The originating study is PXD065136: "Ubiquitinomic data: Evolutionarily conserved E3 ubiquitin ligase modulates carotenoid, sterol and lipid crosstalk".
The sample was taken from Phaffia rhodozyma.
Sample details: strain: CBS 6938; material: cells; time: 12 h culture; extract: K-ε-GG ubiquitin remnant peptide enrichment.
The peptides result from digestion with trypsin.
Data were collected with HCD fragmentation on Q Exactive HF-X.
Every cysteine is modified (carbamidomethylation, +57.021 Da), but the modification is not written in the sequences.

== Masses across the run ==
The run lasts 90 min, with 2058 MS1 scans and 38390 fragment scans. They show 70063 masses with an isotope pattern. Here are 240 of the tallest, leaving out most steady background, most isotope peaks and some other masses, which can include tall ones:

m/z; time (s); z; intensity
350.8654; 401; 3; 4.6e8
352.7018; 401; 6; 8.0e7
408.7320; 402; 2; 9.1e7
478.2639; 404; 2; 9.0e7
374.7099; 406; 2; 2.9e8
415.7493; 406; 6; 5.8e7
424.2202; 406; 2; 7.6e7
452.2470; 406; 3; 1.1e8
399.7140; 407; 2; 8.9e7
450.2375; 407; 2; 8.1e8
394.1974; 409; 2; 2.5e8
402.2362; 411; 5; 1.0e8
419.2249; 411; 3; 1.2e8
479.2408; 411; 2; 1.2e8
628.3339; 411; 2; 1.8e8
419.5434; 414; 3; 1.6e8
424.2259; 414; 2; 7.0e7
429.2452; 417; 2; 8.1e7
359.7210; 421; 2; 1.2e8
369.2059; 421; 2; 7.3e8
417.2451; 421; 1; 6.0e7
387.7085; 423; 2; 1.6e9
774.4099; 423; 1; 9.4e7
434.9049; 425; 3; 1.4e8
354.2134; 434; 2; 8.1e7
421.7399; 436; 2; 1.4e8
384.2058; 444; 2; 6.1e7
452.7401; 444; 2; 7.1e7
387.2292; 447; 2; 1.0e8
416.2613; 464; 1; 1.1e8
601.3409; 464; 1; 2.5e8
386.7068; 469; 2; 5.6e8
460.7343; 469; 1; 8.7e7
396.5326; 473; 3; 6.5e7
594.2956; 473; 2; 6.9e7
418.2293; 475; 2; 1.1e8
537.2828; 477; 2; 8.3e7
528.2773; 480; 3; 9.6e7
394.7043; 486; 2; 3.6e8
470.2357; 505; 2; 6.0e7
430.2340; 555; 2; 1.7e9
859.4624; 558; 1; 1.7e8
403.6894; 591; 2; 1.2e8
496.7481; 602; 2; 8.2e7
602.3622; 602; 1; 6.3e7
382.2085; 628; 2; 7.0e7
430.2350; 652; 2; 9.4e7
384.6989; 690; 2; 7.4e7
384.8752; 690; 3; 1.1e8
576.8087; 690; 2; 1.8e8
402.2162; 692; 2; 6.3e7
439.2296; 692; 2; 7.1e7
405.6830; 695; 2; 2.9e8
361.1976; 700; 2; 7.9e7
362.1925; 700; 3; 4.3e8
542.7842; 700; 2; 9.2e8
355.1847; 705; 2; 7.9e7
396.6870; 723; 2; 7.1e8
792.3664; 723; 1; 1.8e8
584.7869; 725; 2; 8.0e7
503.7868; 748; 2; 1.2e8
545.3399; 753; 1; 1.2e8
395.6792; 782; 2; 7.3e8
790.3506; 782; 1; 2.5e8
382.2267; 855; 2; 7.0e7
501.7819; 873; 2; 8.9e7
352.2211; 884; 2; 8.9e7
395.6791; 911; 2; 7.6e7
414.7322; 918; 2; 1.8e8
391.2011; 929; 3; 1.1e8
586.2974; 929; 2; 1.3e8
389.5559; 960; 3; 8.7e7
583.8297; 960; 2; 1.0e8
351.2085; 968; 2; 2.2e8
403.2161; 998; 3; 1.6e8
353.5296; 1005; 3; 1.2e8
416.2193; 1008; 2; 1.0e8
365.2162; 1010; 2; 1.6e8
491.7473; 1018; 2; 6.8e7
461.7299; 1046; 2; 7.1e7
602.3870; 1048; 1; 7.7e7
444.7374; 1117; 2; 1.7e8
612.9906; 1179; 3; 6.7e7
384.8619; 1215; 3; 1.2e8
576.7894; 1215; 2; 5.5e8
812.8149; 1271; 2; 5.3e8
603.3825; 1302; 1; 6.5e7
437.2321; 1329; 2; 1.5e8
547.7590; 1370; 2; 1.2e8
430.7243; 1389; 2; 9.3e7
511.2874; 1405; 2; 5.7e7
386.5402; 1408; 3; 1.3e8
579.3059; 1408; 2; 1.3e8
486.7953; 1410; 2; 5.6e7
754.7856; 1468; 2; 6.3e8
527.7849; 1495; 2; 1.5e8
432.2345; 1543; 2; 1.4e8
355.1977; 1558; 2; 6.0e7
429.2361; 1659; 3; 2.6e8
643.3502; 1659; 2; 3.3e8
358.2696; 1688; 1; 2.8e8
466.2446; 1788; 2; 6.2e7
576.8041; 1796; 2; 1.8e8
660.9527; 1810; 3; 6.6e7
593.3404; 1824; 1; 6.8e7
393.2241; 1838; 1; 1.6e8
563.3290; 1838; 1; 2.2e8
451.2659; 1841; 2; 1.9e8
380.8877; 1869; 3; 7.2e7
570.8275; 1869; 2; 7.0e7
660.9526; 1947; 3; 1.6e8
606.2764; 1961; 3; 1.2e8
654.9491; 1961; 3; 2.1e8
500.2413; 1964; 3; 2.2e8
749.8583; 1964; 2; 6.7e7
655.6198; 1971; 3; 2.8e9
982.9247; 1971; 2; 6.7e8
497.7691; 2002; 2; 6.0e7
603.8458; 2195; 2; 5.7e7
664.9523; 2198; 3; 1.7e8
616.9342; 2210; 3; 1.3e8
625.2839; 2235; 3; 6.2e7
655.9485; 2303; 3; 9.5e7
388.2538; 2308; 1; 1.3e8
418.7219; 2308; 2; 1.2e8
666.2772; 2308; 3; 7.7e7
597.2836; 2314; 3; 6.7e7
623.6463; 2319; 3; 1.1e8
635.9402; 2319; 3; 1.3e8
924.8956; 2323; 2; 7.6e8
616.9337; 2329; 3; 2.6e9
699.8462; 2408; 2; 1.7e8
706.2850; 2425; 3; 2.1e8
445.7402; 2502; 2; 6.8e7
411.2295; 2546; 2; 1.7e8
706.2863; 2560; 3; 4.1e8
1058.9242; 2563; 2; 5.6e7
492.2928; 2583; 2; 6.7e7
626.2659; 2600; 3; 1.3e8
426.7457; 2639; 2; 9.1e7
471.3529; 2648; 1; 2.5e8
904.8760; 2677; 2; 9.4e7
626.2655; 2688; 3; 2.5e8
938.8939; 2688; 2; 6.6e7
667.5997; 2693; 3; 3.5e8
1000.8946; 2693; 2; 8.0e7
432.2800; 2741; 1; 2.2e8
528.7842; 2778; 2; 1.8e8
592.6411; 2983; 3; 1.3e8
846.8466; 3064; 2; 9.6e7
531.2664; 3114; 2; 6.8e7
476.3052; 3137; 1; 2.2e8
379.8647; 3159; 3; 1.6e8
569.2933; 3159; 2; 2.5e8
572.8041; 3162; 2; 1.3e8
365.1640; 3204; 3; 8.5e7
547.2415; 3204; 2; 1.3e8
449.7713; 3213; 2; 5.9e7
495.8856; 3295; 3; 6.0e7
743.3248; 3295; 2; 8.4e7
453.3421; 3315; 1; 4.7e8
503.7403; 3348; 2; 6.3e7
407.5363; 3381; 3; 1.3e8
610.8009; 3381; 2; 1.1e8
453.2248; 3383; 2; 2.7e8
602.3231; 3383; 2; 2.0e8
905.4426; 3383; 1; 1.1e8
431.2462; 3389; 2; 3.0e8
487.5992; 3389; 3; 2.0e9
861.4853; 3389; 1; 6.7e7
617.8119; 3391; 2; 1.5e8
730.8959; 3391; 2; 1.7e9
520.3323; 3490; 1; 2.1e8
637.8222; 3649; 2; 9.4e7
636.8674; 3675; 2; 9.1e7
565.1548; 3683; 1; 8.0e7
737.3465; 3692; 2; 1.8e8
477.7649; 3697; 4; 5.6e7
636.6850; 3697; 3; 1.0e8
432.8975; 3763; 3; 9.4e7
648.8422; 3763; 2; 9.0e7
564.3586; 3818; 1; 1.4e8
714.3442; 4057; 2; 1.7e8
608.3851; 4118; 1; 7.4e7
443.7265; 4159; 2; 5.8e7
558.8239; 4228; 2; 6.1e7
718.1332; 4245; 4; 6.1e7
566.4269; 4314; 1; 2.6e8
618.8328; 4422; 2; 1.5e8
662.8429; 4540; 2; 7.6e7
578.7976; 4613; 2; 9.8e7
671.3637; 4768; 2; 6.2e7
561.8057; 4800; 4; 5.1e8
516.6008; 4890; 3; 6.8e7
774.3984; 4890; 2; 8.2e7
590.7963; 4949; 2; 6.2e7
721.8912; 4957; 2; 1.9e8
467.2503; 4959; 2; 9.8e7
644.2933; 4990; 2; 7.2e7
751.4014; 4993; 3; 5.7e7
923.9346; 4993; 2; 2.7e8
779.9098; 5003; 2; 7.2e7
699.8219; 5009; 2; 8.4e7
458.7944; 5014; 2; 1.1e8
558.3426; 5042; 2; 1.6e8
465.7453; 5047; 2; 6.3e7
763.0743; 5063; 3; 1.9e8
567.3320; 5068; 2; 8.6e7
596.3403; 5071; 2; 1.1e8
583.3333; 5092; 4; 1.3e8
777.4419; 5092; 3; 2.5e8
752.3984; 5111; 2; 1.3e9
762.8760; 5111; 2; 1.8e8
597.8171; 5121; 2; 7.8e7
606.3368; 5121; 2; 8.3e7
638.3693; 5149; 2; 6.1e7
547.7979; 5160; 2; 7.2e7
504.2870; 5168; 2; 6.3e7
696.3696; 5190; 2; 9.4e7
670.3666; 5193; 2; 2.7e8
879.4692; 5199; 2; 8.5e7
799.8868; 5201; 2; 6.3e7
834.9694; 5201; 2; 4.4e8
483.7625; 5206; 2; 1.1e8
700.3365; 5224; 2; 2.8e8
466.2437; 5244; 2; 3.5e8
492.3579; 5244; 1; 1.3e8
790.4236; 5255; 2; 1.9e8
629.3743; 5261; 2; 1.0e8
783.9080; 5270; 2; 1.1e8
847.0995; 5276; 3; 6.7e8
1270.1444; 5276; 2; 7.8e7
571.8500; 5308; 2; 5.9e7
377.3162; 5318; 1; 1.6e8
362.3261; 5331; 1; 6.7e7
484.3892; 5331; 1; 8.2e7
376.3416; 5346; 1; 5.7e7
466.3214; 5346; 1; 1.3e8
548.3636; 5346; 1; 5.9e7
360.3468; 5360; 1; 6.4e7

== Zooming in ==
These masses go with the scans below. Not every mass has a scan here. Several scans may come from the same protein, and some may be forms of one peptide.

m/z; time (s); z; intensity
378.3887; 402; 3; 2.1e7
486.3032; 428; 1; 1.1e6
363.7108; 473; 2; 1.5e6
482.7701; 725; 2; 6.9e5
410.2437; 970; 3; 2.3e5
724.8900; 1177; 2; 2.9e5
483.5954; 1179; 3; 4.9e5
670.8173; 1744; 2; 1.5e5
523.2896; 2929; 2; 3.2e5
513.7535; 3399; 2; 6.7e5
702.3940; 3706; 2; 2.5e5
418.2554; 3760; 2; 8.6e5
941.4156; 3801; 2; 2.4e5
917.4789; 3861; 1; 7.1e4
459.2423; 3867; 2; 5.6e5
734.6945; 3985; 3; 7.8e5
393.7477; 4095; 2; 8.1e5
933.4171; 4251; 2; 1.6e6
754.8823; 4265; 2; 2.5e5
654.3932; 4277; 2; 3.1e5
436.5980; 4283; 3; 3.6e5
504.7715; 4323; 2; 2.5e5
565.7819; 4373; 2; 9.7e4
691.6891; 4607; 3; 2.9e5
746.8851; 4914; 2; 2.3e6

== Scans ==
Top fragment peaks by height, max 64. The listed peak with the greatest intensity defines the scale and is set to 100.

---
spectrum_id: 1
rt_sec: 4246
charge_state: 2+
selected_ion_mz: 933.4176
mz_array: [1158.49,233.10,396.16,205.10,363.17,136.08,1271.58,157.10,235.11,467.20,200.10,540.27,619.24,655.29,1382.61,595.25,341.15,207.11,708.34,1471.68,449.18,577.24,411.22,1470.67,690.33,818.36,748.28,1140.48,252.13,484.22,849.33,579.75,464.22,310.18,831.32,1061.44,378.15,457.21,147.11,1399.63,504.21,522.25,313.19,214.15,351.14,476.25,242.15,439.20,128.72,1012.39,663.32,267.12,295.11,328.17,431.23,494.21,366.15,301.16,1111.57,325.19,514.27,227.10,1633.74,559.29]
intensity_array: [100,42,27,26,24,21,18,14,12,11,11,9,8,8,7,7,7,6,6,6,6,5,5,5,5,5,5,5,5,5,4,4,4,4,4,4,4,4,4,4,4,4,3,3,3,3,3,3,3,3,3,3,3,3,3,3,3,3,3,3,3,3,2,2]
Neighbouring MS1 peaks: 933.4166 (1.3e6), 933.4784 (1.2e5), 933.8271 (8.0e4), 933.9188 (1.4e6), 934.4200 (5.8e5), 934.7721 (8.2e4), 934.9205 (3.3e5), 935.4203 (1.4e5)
Interpreted peaks:
147.11: y1 +K
310.18: y2 +Y
411.22: y3 +T
540.27: y4 +E
655.29: y5 +D
818.36: y6 +Y
1061.44: y8 +EN
1158.49: y9 +P
579.75: y9^2
1271.58: y10 +L
1399.63: y11 +Q
1470.67: y12 +A
1633.74: y13 +Y
233.10: b2 +TM
396.16: b3 +Y
467.20: b4 +A
595.25: b5 +Q
708.34: b6 +L
522.25: y4-H2O
1140.48: y9-H2O
1382.61: y11-NH3
378.15: b3-H2O
449.18: b4-H2O
577.24: b5-H2O
690.33: b6-H2O
205.10: a2
439.20: a4
200.10: int(AQ)
207.11: int(YA-CO)
214.15: int(QL-CO)
227.10: int(PE)
235.11: int(YA)
242.15: int(QL)
267.12: int(MY-CO)
295.11: int(MY)
313.19: int(AQL)
341.15: int(PEN)
363.17: int(YAQ)
366.15: int(MYA)
476.25: int(YAQL)
494.21: int(MYAQ)
504.21: int(PENY)
619.24: int(PENYD)
748.28: int(PENYDE)
136.08: Imm-Y
1471.68: y12 M+1
Peptide call: TMYAQLPENYDETYK (confidence 0.99)
From: Endoplasmic reticulum ca-transporting P-type atpase (A0A0F7SXL9, Phaffia rhodozyma)

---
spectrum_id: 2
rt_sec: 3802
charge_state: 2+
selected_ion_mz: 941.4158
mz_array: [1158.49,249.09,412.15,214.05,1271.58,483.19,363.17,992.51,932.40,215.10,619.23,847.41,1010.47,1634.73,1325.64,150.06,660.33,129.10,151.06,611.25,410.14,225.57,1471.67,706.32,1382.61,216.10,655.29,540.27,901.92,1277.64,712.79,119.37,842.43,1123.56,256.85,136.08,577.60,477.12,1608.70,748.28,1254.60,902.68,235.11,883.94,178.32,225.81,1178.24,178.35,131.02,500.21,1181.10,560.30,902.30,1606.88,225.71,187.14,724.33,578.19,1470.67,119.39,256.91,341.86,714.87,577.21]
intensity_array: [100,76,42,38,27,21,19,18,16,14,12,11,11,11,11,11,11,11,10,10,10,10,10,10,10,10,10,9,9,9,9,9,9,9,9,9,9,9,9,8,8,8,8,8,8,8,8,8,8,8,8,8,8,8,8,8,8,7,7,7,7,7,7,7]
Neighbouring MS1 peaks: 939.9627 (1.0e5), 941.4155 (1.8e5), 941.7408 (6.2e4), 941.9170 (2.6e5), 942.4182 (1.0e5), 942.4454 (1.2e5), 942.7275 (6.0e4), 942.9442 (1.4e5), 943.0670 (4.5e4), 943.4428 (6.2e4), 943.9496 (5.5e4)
Relative to scan 1, the neutral mass is about 16.00 Da heavier. The peaks in common include that scan's y4, y5, y9, y10 and y12. Moved by the same mass: that scan's b2 to 249.09, b3 to 412.15, b4 to 483.19, b5 to 611.25, b6 to 724.33.
Interpreted peaks:
540.27: y4
655.29: y5 +D
932.40: y7 +NY
1158.49: y9 +PE
1271.58: y10 +L
1470.67: y12 +AQ
249.09: b2 +TM(ox)
412.15: b3 +Y
483.19: b4 +A
611.25: b5 +Q
724.33: b6 +L
129.10: y1-H2O
1382.61: y11-NH3
660.33: b6-CH4SO
706.32: b6-H2O
235.11: int(YA)
363.17: int(YAQ)
619.23: int(PENYD)
748.28: int(PENYDE)
136.08: Imm-Y
1471.67: y12 M+1
Peptide call: TM(ox)YAQLPENYDETYK (confidence 0.99)
From: Endoplasmic reticulum ca-transporting P-type atpase (A0A0F7SXL9, Phaffia rhodozyma)

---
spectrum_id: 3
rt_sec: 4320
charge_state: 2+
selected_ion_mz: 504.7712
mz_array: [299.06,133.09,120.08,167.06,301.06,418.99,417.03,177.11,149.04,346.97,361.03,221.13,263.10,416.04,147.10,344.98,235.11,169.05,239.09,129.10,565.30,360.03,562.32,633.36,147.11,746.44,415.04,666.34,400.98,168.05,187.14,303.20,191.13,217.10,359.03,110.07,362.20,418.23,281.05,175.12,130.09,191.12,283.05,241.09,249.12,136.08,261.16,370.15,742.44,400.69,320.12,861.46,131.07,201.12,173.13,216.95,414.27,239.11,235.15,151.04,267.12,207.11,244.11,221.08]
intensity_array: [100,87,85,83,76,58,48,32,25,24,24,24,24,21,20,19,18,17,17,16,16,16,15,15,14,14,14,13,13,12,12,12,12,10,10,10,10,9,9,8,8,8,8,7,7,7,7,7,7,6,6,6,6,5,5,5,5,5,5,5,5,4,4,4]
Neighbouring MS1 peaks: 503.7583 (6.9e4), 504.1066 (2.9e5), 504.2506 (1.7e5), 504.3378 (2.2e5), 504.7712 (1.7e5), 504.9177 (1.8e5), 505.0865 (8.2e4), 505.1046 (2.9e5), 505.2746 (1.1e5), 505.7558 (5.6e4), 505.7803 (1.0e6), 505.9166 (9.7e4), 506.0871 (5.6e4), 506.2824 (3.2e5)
Interpreted peaks:
147.11: y1 +K
261.16: y2 +N
362.20: y3 +T
562.32: y5 +SI
633.36: y6 +A
746.44: y7 +L
861.46: y8 +D
263.10: b2 +FD
129.10: y1-H2O
130.09: y1-NH3
235.11: a2
120.08: Imm-F
Peptide call: FDLASITNK (confidence 0.99)
From: Endoplasmic reticulum ca-transporting P-type atpase (A0A0F7SXL9, Phaffia rhodozyma)
Probably co-isolated: MTHLTNFTFDGVK (3+), giving y3 303.20, b3 370.15, y4 418.23, y5 565.30, y6 666.34

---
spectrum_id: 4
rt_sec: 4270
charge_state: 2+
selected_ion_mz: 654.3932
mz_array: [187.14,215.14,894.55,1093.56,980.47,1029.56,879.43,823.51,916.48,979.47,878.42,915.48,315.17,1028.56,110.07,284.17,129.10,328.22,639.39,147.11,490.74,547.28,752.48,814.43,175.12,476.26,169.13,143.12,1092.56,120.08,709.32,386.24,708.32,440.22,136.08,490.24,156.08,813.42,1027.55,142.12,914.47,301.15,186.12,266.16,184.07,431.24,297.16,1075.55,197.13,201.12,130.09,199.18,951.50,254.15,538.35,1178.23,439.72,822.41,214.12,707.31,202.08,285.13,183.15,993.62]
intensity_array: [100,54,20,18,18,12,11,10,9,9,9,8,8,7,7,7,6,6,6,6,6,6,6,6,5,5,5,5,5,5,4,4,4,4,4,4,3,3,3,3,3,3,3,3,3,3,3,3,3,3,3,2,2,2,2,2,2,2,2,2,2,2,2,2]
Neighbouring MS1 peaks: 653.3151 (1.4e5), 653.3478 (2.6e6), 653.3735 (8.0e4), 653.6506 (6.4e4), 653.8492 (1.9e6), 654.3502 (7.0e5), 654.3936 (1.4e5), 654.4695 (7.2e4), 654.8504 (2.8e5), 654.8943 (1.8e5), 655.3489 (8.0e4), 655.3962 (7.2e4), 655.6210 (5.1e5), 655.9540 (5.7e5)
Interpreted peaks:
175.12: y1 +R
538.35: y4 +HII
639.39: y5 +T
752.48: y6 +I
823.51: y7 +A
894.55: y8 +A
993.62: y9 +V
201.12: b2 +LS
315.17: b3 +N
297.16: b3-H2O
110.07: Imm-H
Peptide call: LSNVAAITHIIR (confidence 0.90)
From: Endoplasmic reticulum ca-transporting P-type atpase (A0A0F7SXL9, Phaffia rhodozyma)

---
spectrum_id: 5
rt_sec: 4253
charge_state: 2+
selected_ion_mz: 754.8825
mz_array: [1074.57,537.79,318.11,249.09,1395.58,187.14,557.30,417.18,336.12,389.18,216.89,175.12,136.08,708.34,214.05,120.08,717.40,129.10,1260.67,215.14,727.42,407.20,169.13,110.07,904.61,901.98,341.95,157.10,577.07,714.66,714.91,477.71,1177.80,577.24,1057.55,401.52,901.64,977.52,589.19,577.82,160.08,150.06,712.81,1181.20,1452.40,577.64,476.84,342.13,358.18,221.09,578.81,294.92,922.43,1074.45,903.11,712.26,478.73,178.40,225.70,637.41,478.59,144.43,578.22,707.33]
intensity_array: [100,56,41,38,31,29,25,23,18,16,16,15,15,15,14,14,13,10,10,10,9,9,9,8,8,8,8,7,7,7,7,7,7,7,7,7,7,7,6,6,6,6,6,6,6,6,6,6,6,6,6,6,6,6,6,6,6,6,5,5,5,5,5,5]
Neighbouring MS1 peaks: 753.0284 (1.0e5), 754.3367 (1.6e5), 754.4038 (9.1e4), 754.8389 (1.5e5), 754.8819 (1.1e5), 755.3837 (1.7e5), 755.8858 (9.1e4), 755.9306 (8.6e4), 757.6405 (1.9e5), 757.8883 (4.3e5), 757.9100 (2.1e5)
Interpreted peaks:
175.12: y1 +R
717.40: y6
977.52: y8 +PY
1074.57: y9 +P
537.79: y9^2
1260.67: y11 +SV
249.09: b2 +TM(ox)
336.12: b3 +S
1057.55: y9-NH3
578.81: y10-NH3^2
318.11: b3-H2O
417.18: b4-H2O
221.09: a2
358.18: int(PPY)
120.08: Imm-F
136.08: Imm-Y
Peptide call: TM(ox)SVPPYPVQAFR (confidence 0.99)
From: Endoplasmic reticulum ca-transporting P-type atpase (A0A0F7SXL9, Phaffia rhodozyma)

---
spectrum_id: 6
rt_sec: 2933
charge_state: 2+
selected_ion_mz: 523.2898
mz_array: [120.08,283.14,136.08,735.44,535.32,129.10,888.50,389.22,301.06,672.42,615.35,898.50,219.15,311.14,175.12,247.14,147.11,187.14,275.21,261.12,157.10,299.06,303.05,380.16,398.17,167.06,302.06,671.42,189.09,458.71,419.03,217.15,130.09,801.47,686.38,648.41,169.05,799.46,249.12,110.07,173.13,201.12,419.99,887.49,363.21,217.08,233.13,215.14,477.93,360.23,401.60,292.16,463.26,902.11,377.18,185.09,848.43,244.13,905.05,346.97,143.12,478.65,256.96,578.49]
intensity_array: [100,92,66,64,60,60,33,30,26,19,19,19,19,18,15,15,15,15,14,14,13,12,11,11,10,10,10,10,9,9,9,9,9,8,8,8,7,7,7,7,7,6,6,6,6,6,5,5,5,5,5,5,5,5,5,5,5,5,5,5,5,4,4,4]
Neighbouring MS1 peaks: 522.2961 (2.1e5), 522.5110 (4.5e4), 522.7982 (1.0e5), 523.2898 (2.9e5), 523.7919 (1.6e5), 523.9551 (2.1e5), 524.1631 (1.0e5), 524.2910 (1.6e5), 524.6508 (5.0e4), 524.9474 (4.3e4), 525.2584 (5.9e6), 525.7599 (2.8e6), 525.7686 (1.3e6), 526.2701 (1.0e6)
Interpreted peaks:
147.11: y1 +K
275.21: y2 +K
535.32: y4 +PY
648.41: y5 +L
735.44: y6 +S
898.50: y7 +Y
311.14: b2 +FY
398.17: b3 +S
129.10: y1-H2O
130.09: y1-NH3
380.16: b3-H2O
283.14: a2
173.13: int(SL-CO)
201.12: int(SL)
233.13: int(PY-CO)
261.12: int(PY)
292.16: int(YK)
389.22: int(PYK)
120.08: Imm-F
136.08: Imm-Y
Peptide call: FYSLPYKK (confidence 0.99)
From: Large ribosomal subunit protein bL27m (A0A0F7SPS7, Phaffia rhodozyma)

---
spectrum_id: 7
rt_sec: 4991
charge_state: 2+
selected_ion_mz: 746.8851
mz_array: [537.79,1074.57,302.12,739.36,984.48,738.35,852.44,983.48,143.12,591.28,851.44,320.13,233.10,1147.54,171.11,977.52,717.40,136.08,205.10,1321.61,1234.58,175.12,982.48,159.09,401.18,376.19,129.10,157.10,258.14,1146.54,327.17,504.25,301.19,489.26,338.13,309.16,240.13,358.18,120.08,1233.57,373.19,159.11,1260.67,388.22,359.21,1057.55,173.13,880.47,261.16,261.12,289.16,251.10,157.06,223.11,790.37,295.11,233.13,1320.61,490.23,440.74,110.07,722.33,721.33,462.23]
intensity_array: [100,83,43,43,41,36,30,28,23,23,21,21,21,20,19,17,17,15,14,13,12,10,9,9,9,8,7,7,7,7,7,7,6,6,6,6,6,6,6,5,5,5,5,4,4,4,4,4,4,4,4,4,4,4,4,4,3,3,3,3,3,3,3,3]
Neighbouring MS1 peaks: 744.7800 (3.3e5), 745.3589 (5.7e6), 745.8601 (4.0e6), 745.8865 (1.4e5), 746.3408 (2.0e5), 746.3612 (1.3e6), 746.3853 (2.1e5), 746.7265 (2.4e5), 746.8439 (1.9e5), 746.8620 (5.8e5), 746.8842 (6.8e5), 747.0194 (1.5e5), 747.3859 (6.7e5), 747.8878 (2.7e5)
Against scan 5, the neutral mass is about 15.99 Da lighter. Recurring here: scan 5's y1, y6, y8, y9, y9^2 and y11. Shifted by that mass: that scan's b2 to 233.10, b3 to 320.13.
Interpreted peaks:
175.12: y1 +R
717.40: y6
359.21: y6^2
880.47: y7 +Y
440.74: y7^2
977.52: y8 +P
489.26: y8^2
1074.57: y9 +P
537.79: y9^2
1260.67: y11 +SV
233.10: b2 +TM
320.13: b3 +S
504.25: y4-NH3
1057.55: y9-NH3
302.12: b3-H2O
401.18: b4-H2O
205.10: a2
233.13: int(PY-CO)
261.12: int(PY)
358.18: int(PPY)
120.08: Imm-F
136.08: Imm-Y
Peptide call: TMSVPPYPVQAFR (confidence 0.99)
From: Endoplasmic reticulum ca-transporting P-type atpase (A0A0F7SXL9, Phaffia rhodozyma)
Probably co-isolated: GLSSYMIFSQSNR (2+), giving b2 171.11, b3 258.14, y2 289.16, y3 376.19, y5 591.28, y6 738.35, y7 851.44, y8 982.48

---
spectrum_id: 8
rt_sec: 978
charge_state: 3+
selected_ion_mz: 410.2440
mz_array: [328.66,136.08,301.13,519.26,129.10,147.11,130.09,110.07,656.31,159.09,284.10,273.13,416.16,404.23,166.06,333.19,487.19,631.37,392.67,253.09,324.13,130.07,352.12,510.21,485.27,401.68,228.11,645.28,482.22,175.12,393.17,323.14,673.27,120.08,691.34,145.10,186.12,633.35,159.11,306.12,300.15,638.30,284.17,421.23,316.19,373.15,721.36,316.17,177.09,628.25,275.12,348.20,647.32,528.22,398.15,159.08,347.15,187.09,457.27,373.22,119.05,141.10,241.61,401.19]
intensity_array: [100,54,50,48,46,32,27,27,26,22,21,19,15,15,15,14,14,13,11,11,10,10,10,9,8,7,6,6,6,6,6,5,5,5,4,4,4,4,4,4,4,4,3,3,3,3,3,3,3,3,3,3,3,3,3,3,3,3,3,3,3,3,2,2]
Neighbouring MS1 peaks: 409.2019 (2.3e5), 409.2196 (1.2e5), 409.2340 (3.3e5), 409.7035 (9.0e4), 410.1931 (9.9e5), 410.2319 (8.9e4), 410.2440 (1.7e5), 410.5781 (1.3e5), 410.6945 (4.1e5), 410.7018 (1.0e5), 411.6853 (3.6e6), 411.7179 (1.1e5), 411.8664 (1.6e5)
Interpreted peaks:
147.11: y1 +K
284.17: y2 +H
421.23: y3 +H
631.37: y5 +PL
316.19: y5^2
186.12: b2 +GK
485.27: b5 +GEI
129.10: y1-H2O
130.09: y1-NH3
457.27: a5
110.07: Imm-H
Peptide call: GKGEIIPLHHK (confidence 0.99)
From: Endoplasmic reticulum ca-transporting P-type atpase (A0A0F7SXL9, Phaffia rhodozyma)

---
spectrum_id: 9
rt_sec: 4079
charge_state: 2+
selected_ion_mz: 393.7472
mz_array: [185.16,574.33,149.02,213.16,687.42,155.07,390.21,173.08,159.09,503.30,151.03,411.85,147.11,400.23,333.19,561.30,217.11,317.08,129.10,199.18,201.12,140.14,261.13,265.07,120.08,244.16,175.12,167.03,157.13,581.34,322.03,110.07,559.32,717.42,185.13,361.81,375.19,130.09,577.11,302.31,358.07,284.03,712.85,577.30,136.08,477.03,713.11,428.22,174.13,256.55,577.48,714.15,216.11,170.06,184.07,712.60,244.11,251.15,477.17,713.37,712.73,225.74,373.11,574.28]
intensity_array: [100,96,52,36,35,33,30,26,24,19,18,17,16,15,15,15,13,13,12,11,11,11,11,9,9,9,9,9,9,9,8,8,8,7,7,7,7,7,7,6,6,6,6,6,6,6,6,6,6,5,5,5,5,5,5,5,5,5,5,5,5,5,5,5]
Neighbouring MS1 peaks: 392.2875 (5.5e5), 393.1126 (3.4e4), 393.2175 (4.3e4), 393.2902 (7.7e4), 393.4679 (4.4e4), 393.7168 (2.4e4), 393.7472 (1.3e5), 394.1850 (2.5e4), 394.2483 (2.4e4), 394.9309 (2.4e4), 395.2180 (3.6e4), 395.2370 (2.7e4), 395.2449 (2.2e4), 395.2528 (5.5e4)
Interpreted peaks:
147.11: y1 +K
333.19: y2 +W
390.21: y3 +G
503.30: y4 +L
574.33: y5 +A
687.42: y6 +L
213.16: b2 +VL
129.10: y1-H2O
130.09: y1-NH3
185.16: a2
157.13: int(LA-CO)
185.13: int(LA)
216.11: int(GW-CO)
244.11: int(GW)
159.09: Imm-W
Peptide call: VLALGWK (confidence 0.99)
From: Endoplasmic reticulum ca-transporting P-type atpase (A0A0F7SXL9, Phaffia rhodozyma)

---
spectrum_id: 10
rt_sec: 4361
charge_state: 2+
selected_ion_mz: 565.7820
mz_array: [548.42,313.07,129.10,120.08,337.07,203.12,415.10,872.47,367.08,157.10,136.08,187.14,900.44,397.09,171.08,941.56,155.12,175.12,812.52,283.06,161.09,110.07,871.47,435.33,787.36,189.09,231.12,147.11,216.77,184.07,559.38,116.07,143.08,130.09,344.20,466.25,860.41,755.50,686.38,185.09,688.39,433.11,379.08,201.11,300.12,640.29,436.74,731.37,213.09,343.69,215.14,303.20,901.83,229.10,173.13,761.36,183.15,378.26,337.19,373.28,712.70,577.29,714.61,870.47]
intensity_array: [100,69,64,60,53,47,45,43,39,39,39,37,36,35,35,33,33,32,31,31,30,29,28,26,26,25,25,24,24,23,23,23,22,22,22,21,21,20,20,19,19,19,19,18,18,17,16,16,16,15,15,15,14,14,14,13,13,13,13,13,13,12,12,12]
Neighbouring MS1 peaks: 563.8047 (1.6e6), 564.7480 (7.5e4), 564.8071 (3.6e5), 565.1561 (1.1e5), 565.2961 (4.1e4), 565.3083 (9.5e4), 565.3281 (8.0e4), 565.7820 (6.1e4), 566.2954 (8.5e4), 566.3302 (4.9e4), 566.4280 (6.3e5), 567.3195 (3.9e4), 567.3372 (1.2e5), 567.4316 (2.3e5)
Interpreted peaks:
147.11: y1 +K
640.29: y6
787.36: y7 +F
900.44: y8 +L
231.12: b2 +VM
344.20: b3 +L
129.10: y1-H2O
130.09: y1-NH3
203.12: a2
120.08: Imm-F
136.08: Imm-Y
Peptide call: VMLFSAYGDK (confidence 0.90)
From: Phosphotyrosine protein phosphatase (A0A0F7SL26, Phaffia rhodozyma)

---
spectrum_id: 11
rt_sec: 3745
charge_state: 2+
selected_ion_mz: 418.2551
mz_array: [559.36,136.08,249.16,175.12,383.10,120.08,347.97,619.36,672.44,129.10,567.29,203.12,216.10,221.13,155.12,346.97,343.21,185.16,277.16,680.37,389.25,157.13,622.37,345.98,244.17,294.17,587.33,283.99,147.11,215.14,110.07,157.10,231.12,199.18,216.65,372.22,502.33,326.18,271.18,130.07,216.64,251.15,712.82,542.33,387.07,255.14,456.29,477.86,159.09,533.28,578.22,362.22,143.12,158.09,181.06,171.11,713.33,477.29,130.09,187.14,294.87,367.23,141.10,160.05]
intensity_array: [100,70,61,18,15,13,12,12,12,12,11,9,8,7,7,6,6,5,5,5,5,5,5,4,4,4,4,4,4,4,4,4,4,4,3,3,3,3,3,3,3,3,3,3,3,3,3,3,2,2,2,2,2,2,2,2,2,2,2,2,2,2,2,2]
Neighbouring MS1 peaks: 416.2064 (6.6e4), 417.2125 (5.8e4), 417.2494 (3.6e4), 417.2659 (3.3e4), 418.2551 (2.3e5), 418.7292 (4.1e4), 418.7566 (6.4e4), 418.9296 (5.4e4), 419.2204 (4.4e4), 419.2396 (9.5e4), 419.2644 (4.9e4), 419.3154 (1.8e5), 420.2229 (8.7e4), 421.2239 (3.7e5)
Interpreted peaks:
175.12: y1 +R
389.25: y3 +TL
502.33: y4 +I
559.36: y5 +G
672.44: y6 +I
277.16: b2 +YI
158.09: y1-NH3
271.18: y2-NH3
372.22: y3-NH3
542.33: y5-NH3
249.16: a2
143.12: int(IG-CO)
171.11: int(IG)
187.14: int(IT-CO)
215.14: int(IT)
136.08: Imm-Y
Peptide call: YIGITLR (confidence 0.99)
From: Large ribosomal subunit protein bL27m (A0A0F7SPS7, Phaffia rhodozyma)

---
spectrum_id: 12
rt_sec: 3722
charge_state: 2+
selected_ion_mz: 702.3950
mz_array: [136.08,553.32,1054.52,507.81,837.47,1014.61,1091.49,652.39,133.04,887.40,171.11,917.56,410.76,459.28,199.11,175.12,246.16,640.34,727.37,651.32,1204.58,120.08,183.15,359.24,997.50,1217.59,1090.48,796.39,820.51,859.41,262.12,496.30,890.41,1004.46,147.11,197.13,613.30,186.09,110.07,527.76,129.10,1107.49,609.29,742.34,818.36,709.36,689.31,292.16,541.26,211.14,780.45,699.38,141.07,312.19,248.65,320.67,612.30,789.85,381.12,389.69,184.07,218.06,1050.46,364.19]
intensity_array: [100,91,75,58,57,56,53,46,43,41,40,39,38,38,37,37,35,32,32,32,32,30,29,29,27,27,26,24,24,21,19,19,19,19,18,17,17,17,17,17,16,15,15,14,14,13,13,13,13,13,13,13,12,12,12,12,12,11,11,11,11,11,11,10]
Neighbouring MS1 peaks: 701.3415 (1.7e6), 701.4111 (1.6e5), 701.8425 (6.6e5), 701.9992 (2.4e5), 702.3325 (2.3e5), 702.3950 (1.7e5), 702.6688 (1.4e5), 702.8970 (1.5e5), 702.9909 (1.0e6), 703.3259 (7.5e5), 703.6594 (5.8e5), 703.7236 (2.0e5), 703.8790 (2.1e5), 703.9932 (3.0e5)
Interpreted peaks:
175.12: y1 +R
359.24: y3 +AI
820.51: y8
410.76: y8^2
917.56: y9 +P
459.28: y9^2
1014.61: y10 +P
507.81: y10^2
262.12: b2 +FN
292.16: int(PPP)
120.08: Imm-F
Peptide call: FNQPPPPVPAAIR (confidence 0.99)
From: Endoplasmic reticulum ca-transporting P-type atpase (A0A0F7SXL9, Phaffia rhodozyma)

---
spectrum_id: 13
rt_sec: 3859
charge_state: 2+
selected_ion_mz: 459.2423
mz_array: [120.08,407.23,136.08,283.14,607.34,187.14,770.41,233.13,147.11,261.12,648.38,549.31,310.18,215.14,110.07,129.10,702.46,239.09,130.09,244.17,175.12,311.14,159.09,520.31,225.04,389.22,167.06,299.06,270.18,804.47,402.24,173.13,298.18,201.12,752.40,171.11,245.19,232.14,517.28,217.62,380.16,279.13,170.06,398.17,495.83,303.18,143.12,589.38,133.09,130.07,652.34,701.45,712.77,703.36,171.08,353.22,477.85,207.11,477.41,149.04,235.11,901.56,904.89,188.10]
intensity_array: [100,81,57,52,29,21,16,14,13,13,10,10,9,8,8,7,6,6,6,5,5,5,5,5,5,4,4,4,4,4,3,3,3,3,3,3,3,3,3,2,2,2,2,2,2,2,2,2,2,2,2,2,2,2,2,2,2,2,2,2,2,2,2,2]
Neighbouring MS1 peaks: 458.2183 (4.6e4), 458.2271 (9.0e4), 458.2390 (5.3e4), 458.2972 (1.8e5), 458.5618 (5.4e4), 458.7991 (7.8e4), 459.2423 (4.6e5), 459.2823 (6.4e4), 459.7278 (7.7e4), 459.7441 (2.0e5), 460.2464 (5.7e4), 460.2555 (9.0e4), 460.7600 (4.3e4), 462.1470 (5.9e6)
Relative to scan 6, this peptide measures about 128.10 Da lighter. The peaks in common include that scan's b2, b3 and y1. Moved by the same mass: that scan's y4 to 407.23 (y3 here), y5 to 520.31 (y4 here), y6 to 607.34 (y5 here), y7 to 770.41 (y6 here).
Interpreted peaks:
147.11: y1 +K
310.18: y2 +Y
407.23: y3 +P
520.31: y4 +L
607.34: y5 +S
770.41: y6 +Y
311.14: b2 +FY
398.17: b3 +S
129.10: y1-H2O
130.09: y1-NH3
389.22: y3-H2O
752.40: y6-H2O
380.16: b3-H2O
283.14: a2
173.13: int(SL-CO)
201.12: int(SL)
233.13: int(PY-CO)
261.12: int(PY)
298.18: int(SLP)
120.08: Imm-F
136.08: Imm-Y
Peptide call: FYSLPYK (confidence 0.99)
From: Large ribosomal subunit protein bL27m (A0A0F7SPS7, Phaffia rhodozyma)
Probably co-isolated: LGVVFVAGR (2+), giving b2 171.11, y1 175.12, y2 232.14, b3 270.18, y3 303.18, y4 402.24, y5 549.31, y6 648.38, y8 804.47

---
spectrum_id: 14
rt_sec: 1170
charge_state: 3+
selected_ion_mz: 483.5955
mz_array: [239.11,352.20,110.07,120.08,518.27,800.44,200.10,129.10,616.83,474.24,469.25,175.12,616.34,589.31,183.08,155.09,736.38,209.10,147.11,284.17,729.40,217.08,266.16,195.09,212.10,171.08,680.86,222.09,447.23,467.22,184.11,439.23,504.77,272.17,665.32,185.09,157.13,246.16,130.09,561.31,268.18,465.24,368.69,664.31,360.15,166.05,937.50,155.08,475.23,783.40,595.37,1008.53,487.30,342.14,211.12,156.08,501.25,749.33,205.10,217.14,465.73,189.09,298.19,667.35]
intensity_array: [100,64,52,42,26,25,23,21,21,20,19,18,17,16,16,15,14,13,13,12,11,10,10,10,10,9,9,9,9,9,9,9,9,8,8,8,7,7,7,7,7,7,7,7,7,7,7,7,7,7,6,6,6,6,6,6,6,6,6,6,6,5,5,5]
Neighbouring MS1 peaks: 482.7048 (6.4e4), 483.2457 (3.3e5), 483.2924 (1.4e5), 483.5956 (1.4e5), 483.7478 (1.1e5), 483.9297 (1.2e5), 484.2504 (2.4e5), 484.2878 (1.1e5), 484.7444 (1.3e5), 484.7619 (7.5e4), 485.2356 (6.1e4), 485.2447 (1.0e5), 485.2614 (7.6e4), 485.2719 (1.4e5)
Interpreted peaks:
175.12: y1 +R
246.16: y2 +A
487.30: y4 +QI
729.40: y6 +NQ
800.44: y7 +A
937.50: y8 +H
469.25: y8^2
1008.53: y9 +A
504.77: y9^2
561.31: y10^2 +L
200.10: b2 +AQ
616.83: y11-NH3^2
680.86: y12-NH3^2
183.08: b2-NH3
110.07: Imm-H
Peptide call: AQQLAHANQQIAR (confidence 0.99)
From: Endoplasmic reticulum ca-transporting P-type atpase (A0A0F7SXL9, Phaffia rhodozyma)

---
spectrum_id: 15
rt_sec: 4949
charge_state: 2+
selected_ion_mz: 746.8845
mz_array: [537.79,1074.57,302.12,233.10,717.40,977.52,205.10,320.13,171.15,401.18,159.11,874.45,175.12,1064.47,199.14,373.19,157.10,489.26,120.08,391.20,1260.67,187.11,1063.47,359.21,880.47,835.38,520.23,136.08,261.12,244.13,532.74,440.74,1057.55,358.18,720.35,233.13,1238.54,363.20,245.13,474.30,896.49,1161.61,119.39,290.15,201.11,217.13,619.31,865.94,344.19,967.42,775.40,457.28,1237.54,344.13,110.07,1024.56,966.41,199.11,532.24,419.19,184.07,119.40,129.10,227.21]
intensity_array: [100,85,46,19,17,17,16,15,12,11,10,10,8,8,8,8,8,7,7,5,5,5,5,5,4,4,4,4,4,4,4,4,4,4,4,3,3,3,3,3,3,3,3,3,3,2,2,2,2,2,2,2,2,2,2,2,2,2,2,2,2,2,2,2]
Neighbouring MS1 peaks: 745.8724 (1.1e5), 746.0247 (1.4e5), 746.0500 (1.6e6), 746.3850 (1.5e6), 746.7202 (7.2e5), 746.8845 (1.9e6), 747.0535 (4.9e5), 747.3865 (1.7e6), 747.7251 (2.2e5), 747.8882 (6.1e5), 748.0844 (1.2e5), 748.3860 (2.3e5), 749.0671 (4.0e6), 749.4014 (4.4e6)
Same precursor as scan 7. Recurring here: scan 7's y6^2, y7, y7^2, y8, y8^2, y9, y9^2 and y11.
Interpreted peaks:
175.12: y1 +R
717.40: y6
359.21: y6^2
880.47: y7 +Y
440.74: y7^2
977.52: y8 +P
489.26: y8^2
1074.57: y9 +P
537.79: y9^2
1260.67: y11 +SV
233.10: b2 +TM
320.13: b3 +S
419.19: b4 +V
1057.55: y9-NH3
302.12: b3-H2O
401.18: b4-H2O
205.10: a2
391.20: a4
159.11: int(SV-CO)
187.11: int(SV)
233.13: int(PY-CO)
261.12: int(PY)
358.18: int(PPY)
120.08: Imm-F
136.08: Imm-Y
Peptide call: TMSVPPYPVQAFR (confidence 0.99)
From: Endoplasmic reticulum ca-transporting P-type atpase (A0A0F7SXL9, Phaffia rhodozyma)

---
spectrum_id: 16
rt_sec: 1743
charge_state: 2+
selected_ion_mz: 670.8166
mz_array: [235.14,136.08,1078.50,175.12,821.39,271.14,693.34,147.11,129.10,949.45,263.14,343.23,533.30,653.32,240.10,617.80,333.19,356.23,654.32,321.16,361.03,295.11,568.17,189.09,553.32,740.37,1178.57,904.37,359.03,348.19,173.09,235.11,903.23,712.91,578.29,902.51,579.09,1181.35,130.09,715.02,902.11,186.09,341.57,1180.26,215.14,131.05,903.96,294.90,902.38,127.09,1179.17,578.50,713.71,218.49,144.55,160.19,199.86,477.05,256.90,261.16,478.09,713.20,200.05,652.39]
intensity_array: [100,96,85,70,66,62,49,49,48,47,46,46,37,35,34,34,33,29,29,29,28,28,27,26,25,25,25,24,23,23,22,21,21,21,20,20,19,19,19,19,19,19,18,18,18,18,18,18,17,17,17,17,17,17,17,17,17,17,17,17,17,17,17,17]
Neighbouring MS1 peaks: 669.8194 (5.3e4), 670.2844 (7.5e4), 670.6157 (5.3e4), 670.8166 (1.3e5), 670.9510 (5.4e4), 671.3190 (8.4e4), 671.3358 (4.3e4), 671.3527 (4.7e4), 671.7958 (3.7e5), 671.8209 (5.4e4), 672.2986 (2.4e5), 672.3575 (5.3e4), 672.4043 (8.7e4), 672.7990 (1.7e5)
Interpreted peaks:
175.12: y1 +R
333.19: y3 +SA
533.30: y5 +SL
693.34: y6 +C
821.39: y7 +Q
949.45: y8 +Q
1078.50: y9 +E
263.14: b2 +VY
235.14: a2
136.08: Imm-Y
Peptide call: VYEQQCSLSAR (confidence 0.99)
From: Endoplasmic reticulum ca-transporting P-type atpase (A0A0F7SXL9, Phaffia rhodozyma)

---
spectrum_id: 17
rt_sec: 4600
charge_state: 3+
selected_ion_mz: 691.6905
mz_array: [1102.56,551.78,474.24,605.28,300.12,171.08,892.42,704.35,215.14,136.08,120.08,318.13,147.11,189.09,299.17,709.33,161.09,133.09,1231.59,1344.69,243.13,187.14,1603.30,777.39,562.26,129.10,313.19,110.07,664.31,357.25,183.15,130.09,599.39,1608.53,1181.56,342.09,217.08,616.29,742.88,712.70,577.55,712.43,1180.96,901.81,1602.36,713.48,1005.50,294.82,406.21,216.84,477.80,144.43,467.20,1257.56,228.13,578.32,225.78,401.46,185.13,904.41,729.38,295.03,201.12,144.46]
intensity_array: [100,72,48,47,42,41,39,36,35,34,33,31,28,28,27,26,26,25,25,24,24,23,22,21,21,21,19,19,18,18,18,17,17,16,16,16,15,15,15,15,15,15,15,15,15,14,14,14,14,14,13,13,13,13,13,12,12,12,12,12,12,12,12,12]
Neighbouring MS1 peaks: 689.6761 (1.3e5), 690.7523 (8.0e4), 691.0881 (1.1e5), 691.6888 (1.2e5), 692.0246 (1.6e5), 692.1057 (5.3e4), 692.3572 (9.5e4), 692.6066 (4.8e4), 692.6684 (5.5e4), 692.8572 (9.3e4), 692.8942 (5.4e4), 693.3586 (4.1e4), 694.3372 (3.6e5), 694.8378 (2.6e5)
Interpreted peaks:
147.11: y1 +K
406.21: y3 +CV
777.39: y5 +EK(gg)
892.42: y6 +D
1005.50: y7 +L
1102.56: y8 +P
551.78: y8^2
1231.59: y9 +E
1344.69: y10 +I
189.09: b2 +TS
318.13: b3 +E
616.29: b6 +VQA
729.38: b7 +I
129.10: y1-H2O
130.09: y1-NH3
171.08: b2-H2O
300.12: b3-H2O
161.09: a2
299.17: int(VQA)
313.19: int(QAI)
Peptide call: TSEVQAIIEPLDEK(gg)CVK (confidence 0.99)
From: Ferric reductase, NADH/NADPH oxidase and related proteins (A0A0F7SJ62, Phaffia rhodozyma)

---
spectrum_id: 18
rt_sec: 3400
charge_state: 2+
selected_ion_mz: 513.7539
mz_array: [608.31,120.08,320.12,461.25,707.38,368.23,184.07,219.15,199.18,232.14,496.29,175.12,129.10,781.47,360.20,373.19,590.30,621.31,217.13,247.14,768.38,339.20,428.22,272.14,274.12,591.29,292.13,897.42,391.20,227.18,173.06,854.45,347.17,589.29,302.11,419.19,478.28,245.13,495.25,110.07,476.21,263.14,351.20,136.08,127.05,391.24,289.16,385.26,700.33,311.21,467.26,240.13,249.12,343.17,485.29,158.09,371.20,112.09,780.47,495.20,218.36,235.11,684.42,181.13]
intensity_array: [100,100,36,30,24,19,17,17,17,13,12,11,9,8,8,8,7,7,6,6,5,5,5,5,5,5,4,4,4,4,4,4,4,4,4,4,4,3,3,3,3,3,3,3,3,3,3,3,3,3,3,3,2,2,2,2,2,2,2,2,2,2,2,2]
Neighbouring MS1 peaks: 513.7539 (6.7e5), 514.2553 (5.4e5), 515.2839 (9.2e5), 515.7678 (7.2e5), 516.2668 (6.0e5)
Interpreted peaks:
175.12: y1 +R
289.16: y2 +N
360.20: y3 +A
461.25: y4 +T
608.31: y5 +F
707.38: y6 +V
854.45: y7 +F
173.06: b2 +GD
320.12: b3 +F
419.19: b4 +V
158.09: y1-NH3
272.14: y2-NH3
343.17: y3-NH3
590.30: y5-H2O
591.29: y5-NH3
302.11: b3-H2O
292.13: a3
391.20: a4
219.15: int(FV-CO)
247.14: int(FV)
249.12: int(FT)
112.09: Imm-R-NH3
120.08: Imm-F
Peptide call: GDFVFTANR (confidence 0.99)
From: uracil phosphoribosyltransferase (A0A0F7ST04, Phaffia rhodozyma)

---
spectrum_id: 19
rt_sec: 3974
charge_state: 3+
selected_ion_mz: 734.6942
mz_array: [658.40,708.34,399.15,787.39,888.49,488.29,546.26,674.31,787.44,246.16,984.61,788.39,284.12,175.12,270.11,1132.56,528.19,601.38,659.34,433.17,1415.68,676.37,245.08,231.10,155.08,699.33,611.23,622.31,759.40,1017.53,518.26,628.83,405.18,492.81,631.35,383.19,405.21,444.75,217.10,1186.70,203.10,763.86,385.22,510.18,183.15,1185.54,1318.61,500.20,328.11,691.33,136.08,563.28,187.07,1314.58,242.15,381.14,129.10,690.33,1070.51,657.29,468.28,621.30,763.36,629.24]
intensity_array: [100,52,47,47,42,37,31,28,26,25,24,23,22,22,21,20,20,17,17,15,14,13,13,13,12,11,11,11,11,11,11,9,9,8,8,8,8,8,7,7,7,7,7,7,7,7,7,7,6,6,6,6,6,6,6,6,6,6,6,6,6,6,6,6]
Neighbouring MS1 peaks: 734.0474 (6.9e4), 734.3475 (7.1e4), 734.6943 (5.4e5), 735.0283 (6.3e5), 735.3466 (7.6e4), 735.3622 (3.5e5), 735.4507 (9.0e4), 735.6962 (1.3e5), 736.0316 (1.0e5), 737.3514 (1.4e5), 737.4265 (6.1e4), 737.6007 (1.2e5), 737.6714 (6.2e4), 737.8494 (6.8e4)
Interpreted peaks:
175.12: y1 +R
246.16: y2 +A
488.29: y3 +K(gg)
601.38: y4 +L
658.40: y5 +G
787.44: y6 +E
888.49: y7 +T
444.75: y7^2
1017.53: y8 +E
1132.56: y9 +D
1318.61: y11 +GE
1415.68: y12 +P
708.34: y12^2
383.19: b4
546.26: b5 +Y
659.34: b6 +L
787.39: b7 +Q
1070.51: b10 +PGE
1185.54: b11 +D
1314.58: b12 +E
385.22: y6-H2O^2
699.33: y12-H2O^2
763.36: y13-H2O^2
763.86: y13-NH3^2
183.15: a2
518.26: a5
631.35: a6
759.40: a7
155.08: int(PG)
187.07: int(GE)
203.10: int(ET-CO)
231.10: int(ET)
242.15: int(LQ)
245.08: int(ED)
270.11: int(PGD)
284.12: int(PGE)
399.15: int(PGED)
433.17: int(PGDY)
528.19: int(PGEDE)
629.24: int(PGEDET)
674.31: int(PGDYLQ)
136.08: Imm-Y
Peptide call: LPGDYLQPGEDETEGLK(gg)AR (confidence 0.99)
From: Cleavage and polyadenylation specificity factor subunit 5 (A0A0F7SNP0, Phaffia rhodozyma)

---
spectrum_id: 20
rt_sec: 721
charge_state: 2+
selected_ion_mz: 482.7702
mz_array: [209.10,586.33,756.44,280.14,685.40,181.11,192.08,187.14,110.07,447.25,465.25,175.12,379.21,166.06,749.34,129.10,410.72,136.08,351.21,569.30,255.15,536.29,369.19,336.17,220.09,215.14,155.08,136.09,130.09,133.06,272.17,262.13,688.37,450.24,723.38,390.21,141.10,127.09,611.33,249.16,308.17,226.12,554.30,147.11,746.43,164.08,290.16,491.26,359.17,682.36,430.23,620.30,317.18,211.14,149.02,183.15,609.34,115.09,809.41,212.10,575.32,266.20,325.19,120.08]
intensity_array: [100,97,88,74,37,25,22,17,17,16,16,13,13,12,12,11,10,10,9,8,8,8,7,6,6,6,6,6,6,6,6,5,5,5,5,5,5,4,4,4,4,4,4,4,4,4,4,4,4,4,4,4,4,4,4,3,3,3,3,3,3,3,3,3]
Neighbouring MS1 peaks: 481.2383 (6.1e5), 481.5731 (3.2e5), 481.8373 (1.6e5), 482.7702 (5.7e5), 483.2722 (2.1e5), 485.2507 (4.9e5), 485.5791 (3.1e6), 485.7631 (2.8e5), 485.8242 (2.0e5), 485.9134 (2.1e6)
Interpreted peaks:
175.12: y1 +R
586.33: y5
685.40: y6 +V
756.44: y7 +A
447.25: y8^2 +H
209.10: b2 +AH
280.14: b3 +A
379.21: b4 +V
359.17: y3-NH3
569.30: y5-NH3
262.13: b3-H2O
181.11: a2
351.21: a4
183.15: int(PI-CO)
211.14: int(PI)
308.17: int(HAV)
325.19: int(PIN)
110.07: Imm-H
Peptide call: AHAVPINSR (confidence 0.99)
From: Phosphotyrosine protein phosphatase (A0A0F7SL26, Phaffia rhodozyma)

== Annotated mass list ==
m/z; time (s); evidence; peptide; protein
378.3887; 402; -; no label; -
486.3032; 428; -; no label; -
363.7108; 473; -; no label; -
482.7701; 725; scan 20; AHAVPINSR; Phosphotyrosine protein phosphatase (A0A0F7SL26)
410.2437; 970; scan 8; GKGEIIPLHHK; Endoplasmic reticulum ca-transporting P-type atpase (A0A0F7SXL9)
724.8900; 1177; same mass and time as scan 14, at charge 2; AQQLAHANQQIAR; Endoplasmic reticulum ca-transporting P-type atpase (A0A0F7SXL9)
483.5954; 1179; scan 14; AQQLAHANQQIAR; Endoplasmic reticulum ca-transporting P-type atpase (A0A0F7SXL9)
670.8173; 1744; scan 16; VYEQQCSLSAR; Endoplasmic reticulum ca-transporting P-type atpase (A0A0F7SXL9)
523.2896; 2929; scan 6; FYSLPYKK; Large ribosomal subunit protein bL27m (A0A0F7SPS7)
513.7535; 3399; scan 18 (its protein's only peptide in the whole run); GDFVFTANR; uracil phosphoribosyltransferase (A0A0F7ST04) (rests on one peptide)
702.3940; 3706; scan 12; FNQPPPPVPAAIR; Endoplasmic reticulum ca-transporting P-type atpase (A0A0F7SXL9)
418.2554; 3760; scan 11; YIGITLR; Large ribosomal subunit protein bL27m (A0A0F7SPS7)
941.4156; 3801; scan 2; TM(ox)YAQLPENYDETYK; Endoplasmic reticulum ca-transporting P-type atpase (A0A0F7SXL9)
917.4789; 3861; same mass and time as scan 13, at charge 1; FYSLPYK; Large ribosomal subunit protein bL27m (A0A0F7SPS7)
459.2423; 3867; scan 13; FYSLPYK; Large ribosomal subunit protein bL27m (A0A0F7SPS7)
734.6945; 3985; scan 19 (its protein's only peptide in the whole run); LPGDYLQPGEDETEGLK(gg)AR; Cleavage and polyadenylation specificity factor subunit 5 (A0A0F7SNP0) (rests on one peptide)
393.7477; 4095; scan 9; VLALGWK; Endoplasmic reticulum ca-transporting P-type atpase (A0A0F7SXL9)
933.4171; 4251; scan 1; TMYAQLPENYDETYK; Endoplasmic reticulum ca-transporting P-type atpase (A0A0F7SXL9)
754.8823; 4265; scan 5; TM(ox)SVPPYPVQAFR; Endoplasmic reticulum ca-transporting P-type atpase (A0A0F7SXL9)
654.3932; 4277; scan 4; LSNVAAITHIIR; Endoplasmic reticulum ca-transporting P-type atpase (A0A0F7SXL9)
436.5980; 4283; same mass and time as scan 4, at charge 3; LSNVAAITHIIR; Endoplasmic reticulum ca-transporting P-type atpase (A0A0F7SXL9)
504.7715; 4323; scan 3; FDLASITNK; Endoplasmic reticulum ca-transporting P-type atpase (A0A0F7SXL9)
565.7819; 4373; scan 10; VMLFSAYGDK; Phosphotyrosine protein phosphatase (A0A0F7SL26)
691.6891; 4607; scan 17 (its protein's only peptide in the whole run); TSEVQAIIEPLDEK(gg)CVK; Ferric reductase, NADH/NADPH oxidase and related proteins (A0A0F7SJ62) (rests on one peptide)
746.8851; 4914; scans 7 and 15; TMSVPPYPVQAFR; Endoplasmic reticulum ca-transporting P-type atpase (A0A0F7SXL9)

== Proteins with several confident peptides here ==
- Scans 1, 2, 3, 4, 5, 7, 8, 9, 12, 14, 15 and 16: 9 peptides of Endoplasmic reticulum ca-transporting P-type atpase (A0A0F7SXL9, Phaffia rhodozyma). These scans cover residues 106-116, 255-267, 627-641, 650-656, 870-893, 902-914, 922-930 and 958-969 of its 1219 residues.
- Scans 6, 11 and 13: 3 peptides of Large ribosomal subunit protein bL27m (A0A0F7SPS7, Phaffia rhodozyma). These scans cover residues 100-107 and 140-146 of its 214 residues.
- Scans 10 and 20: 2 peptides of Phosphotyrosine protein phosphatase (A0A0F7SL26, Phaffia rhodozyma). These scans cover residues 65-73 and 113-122 of its 159 residues.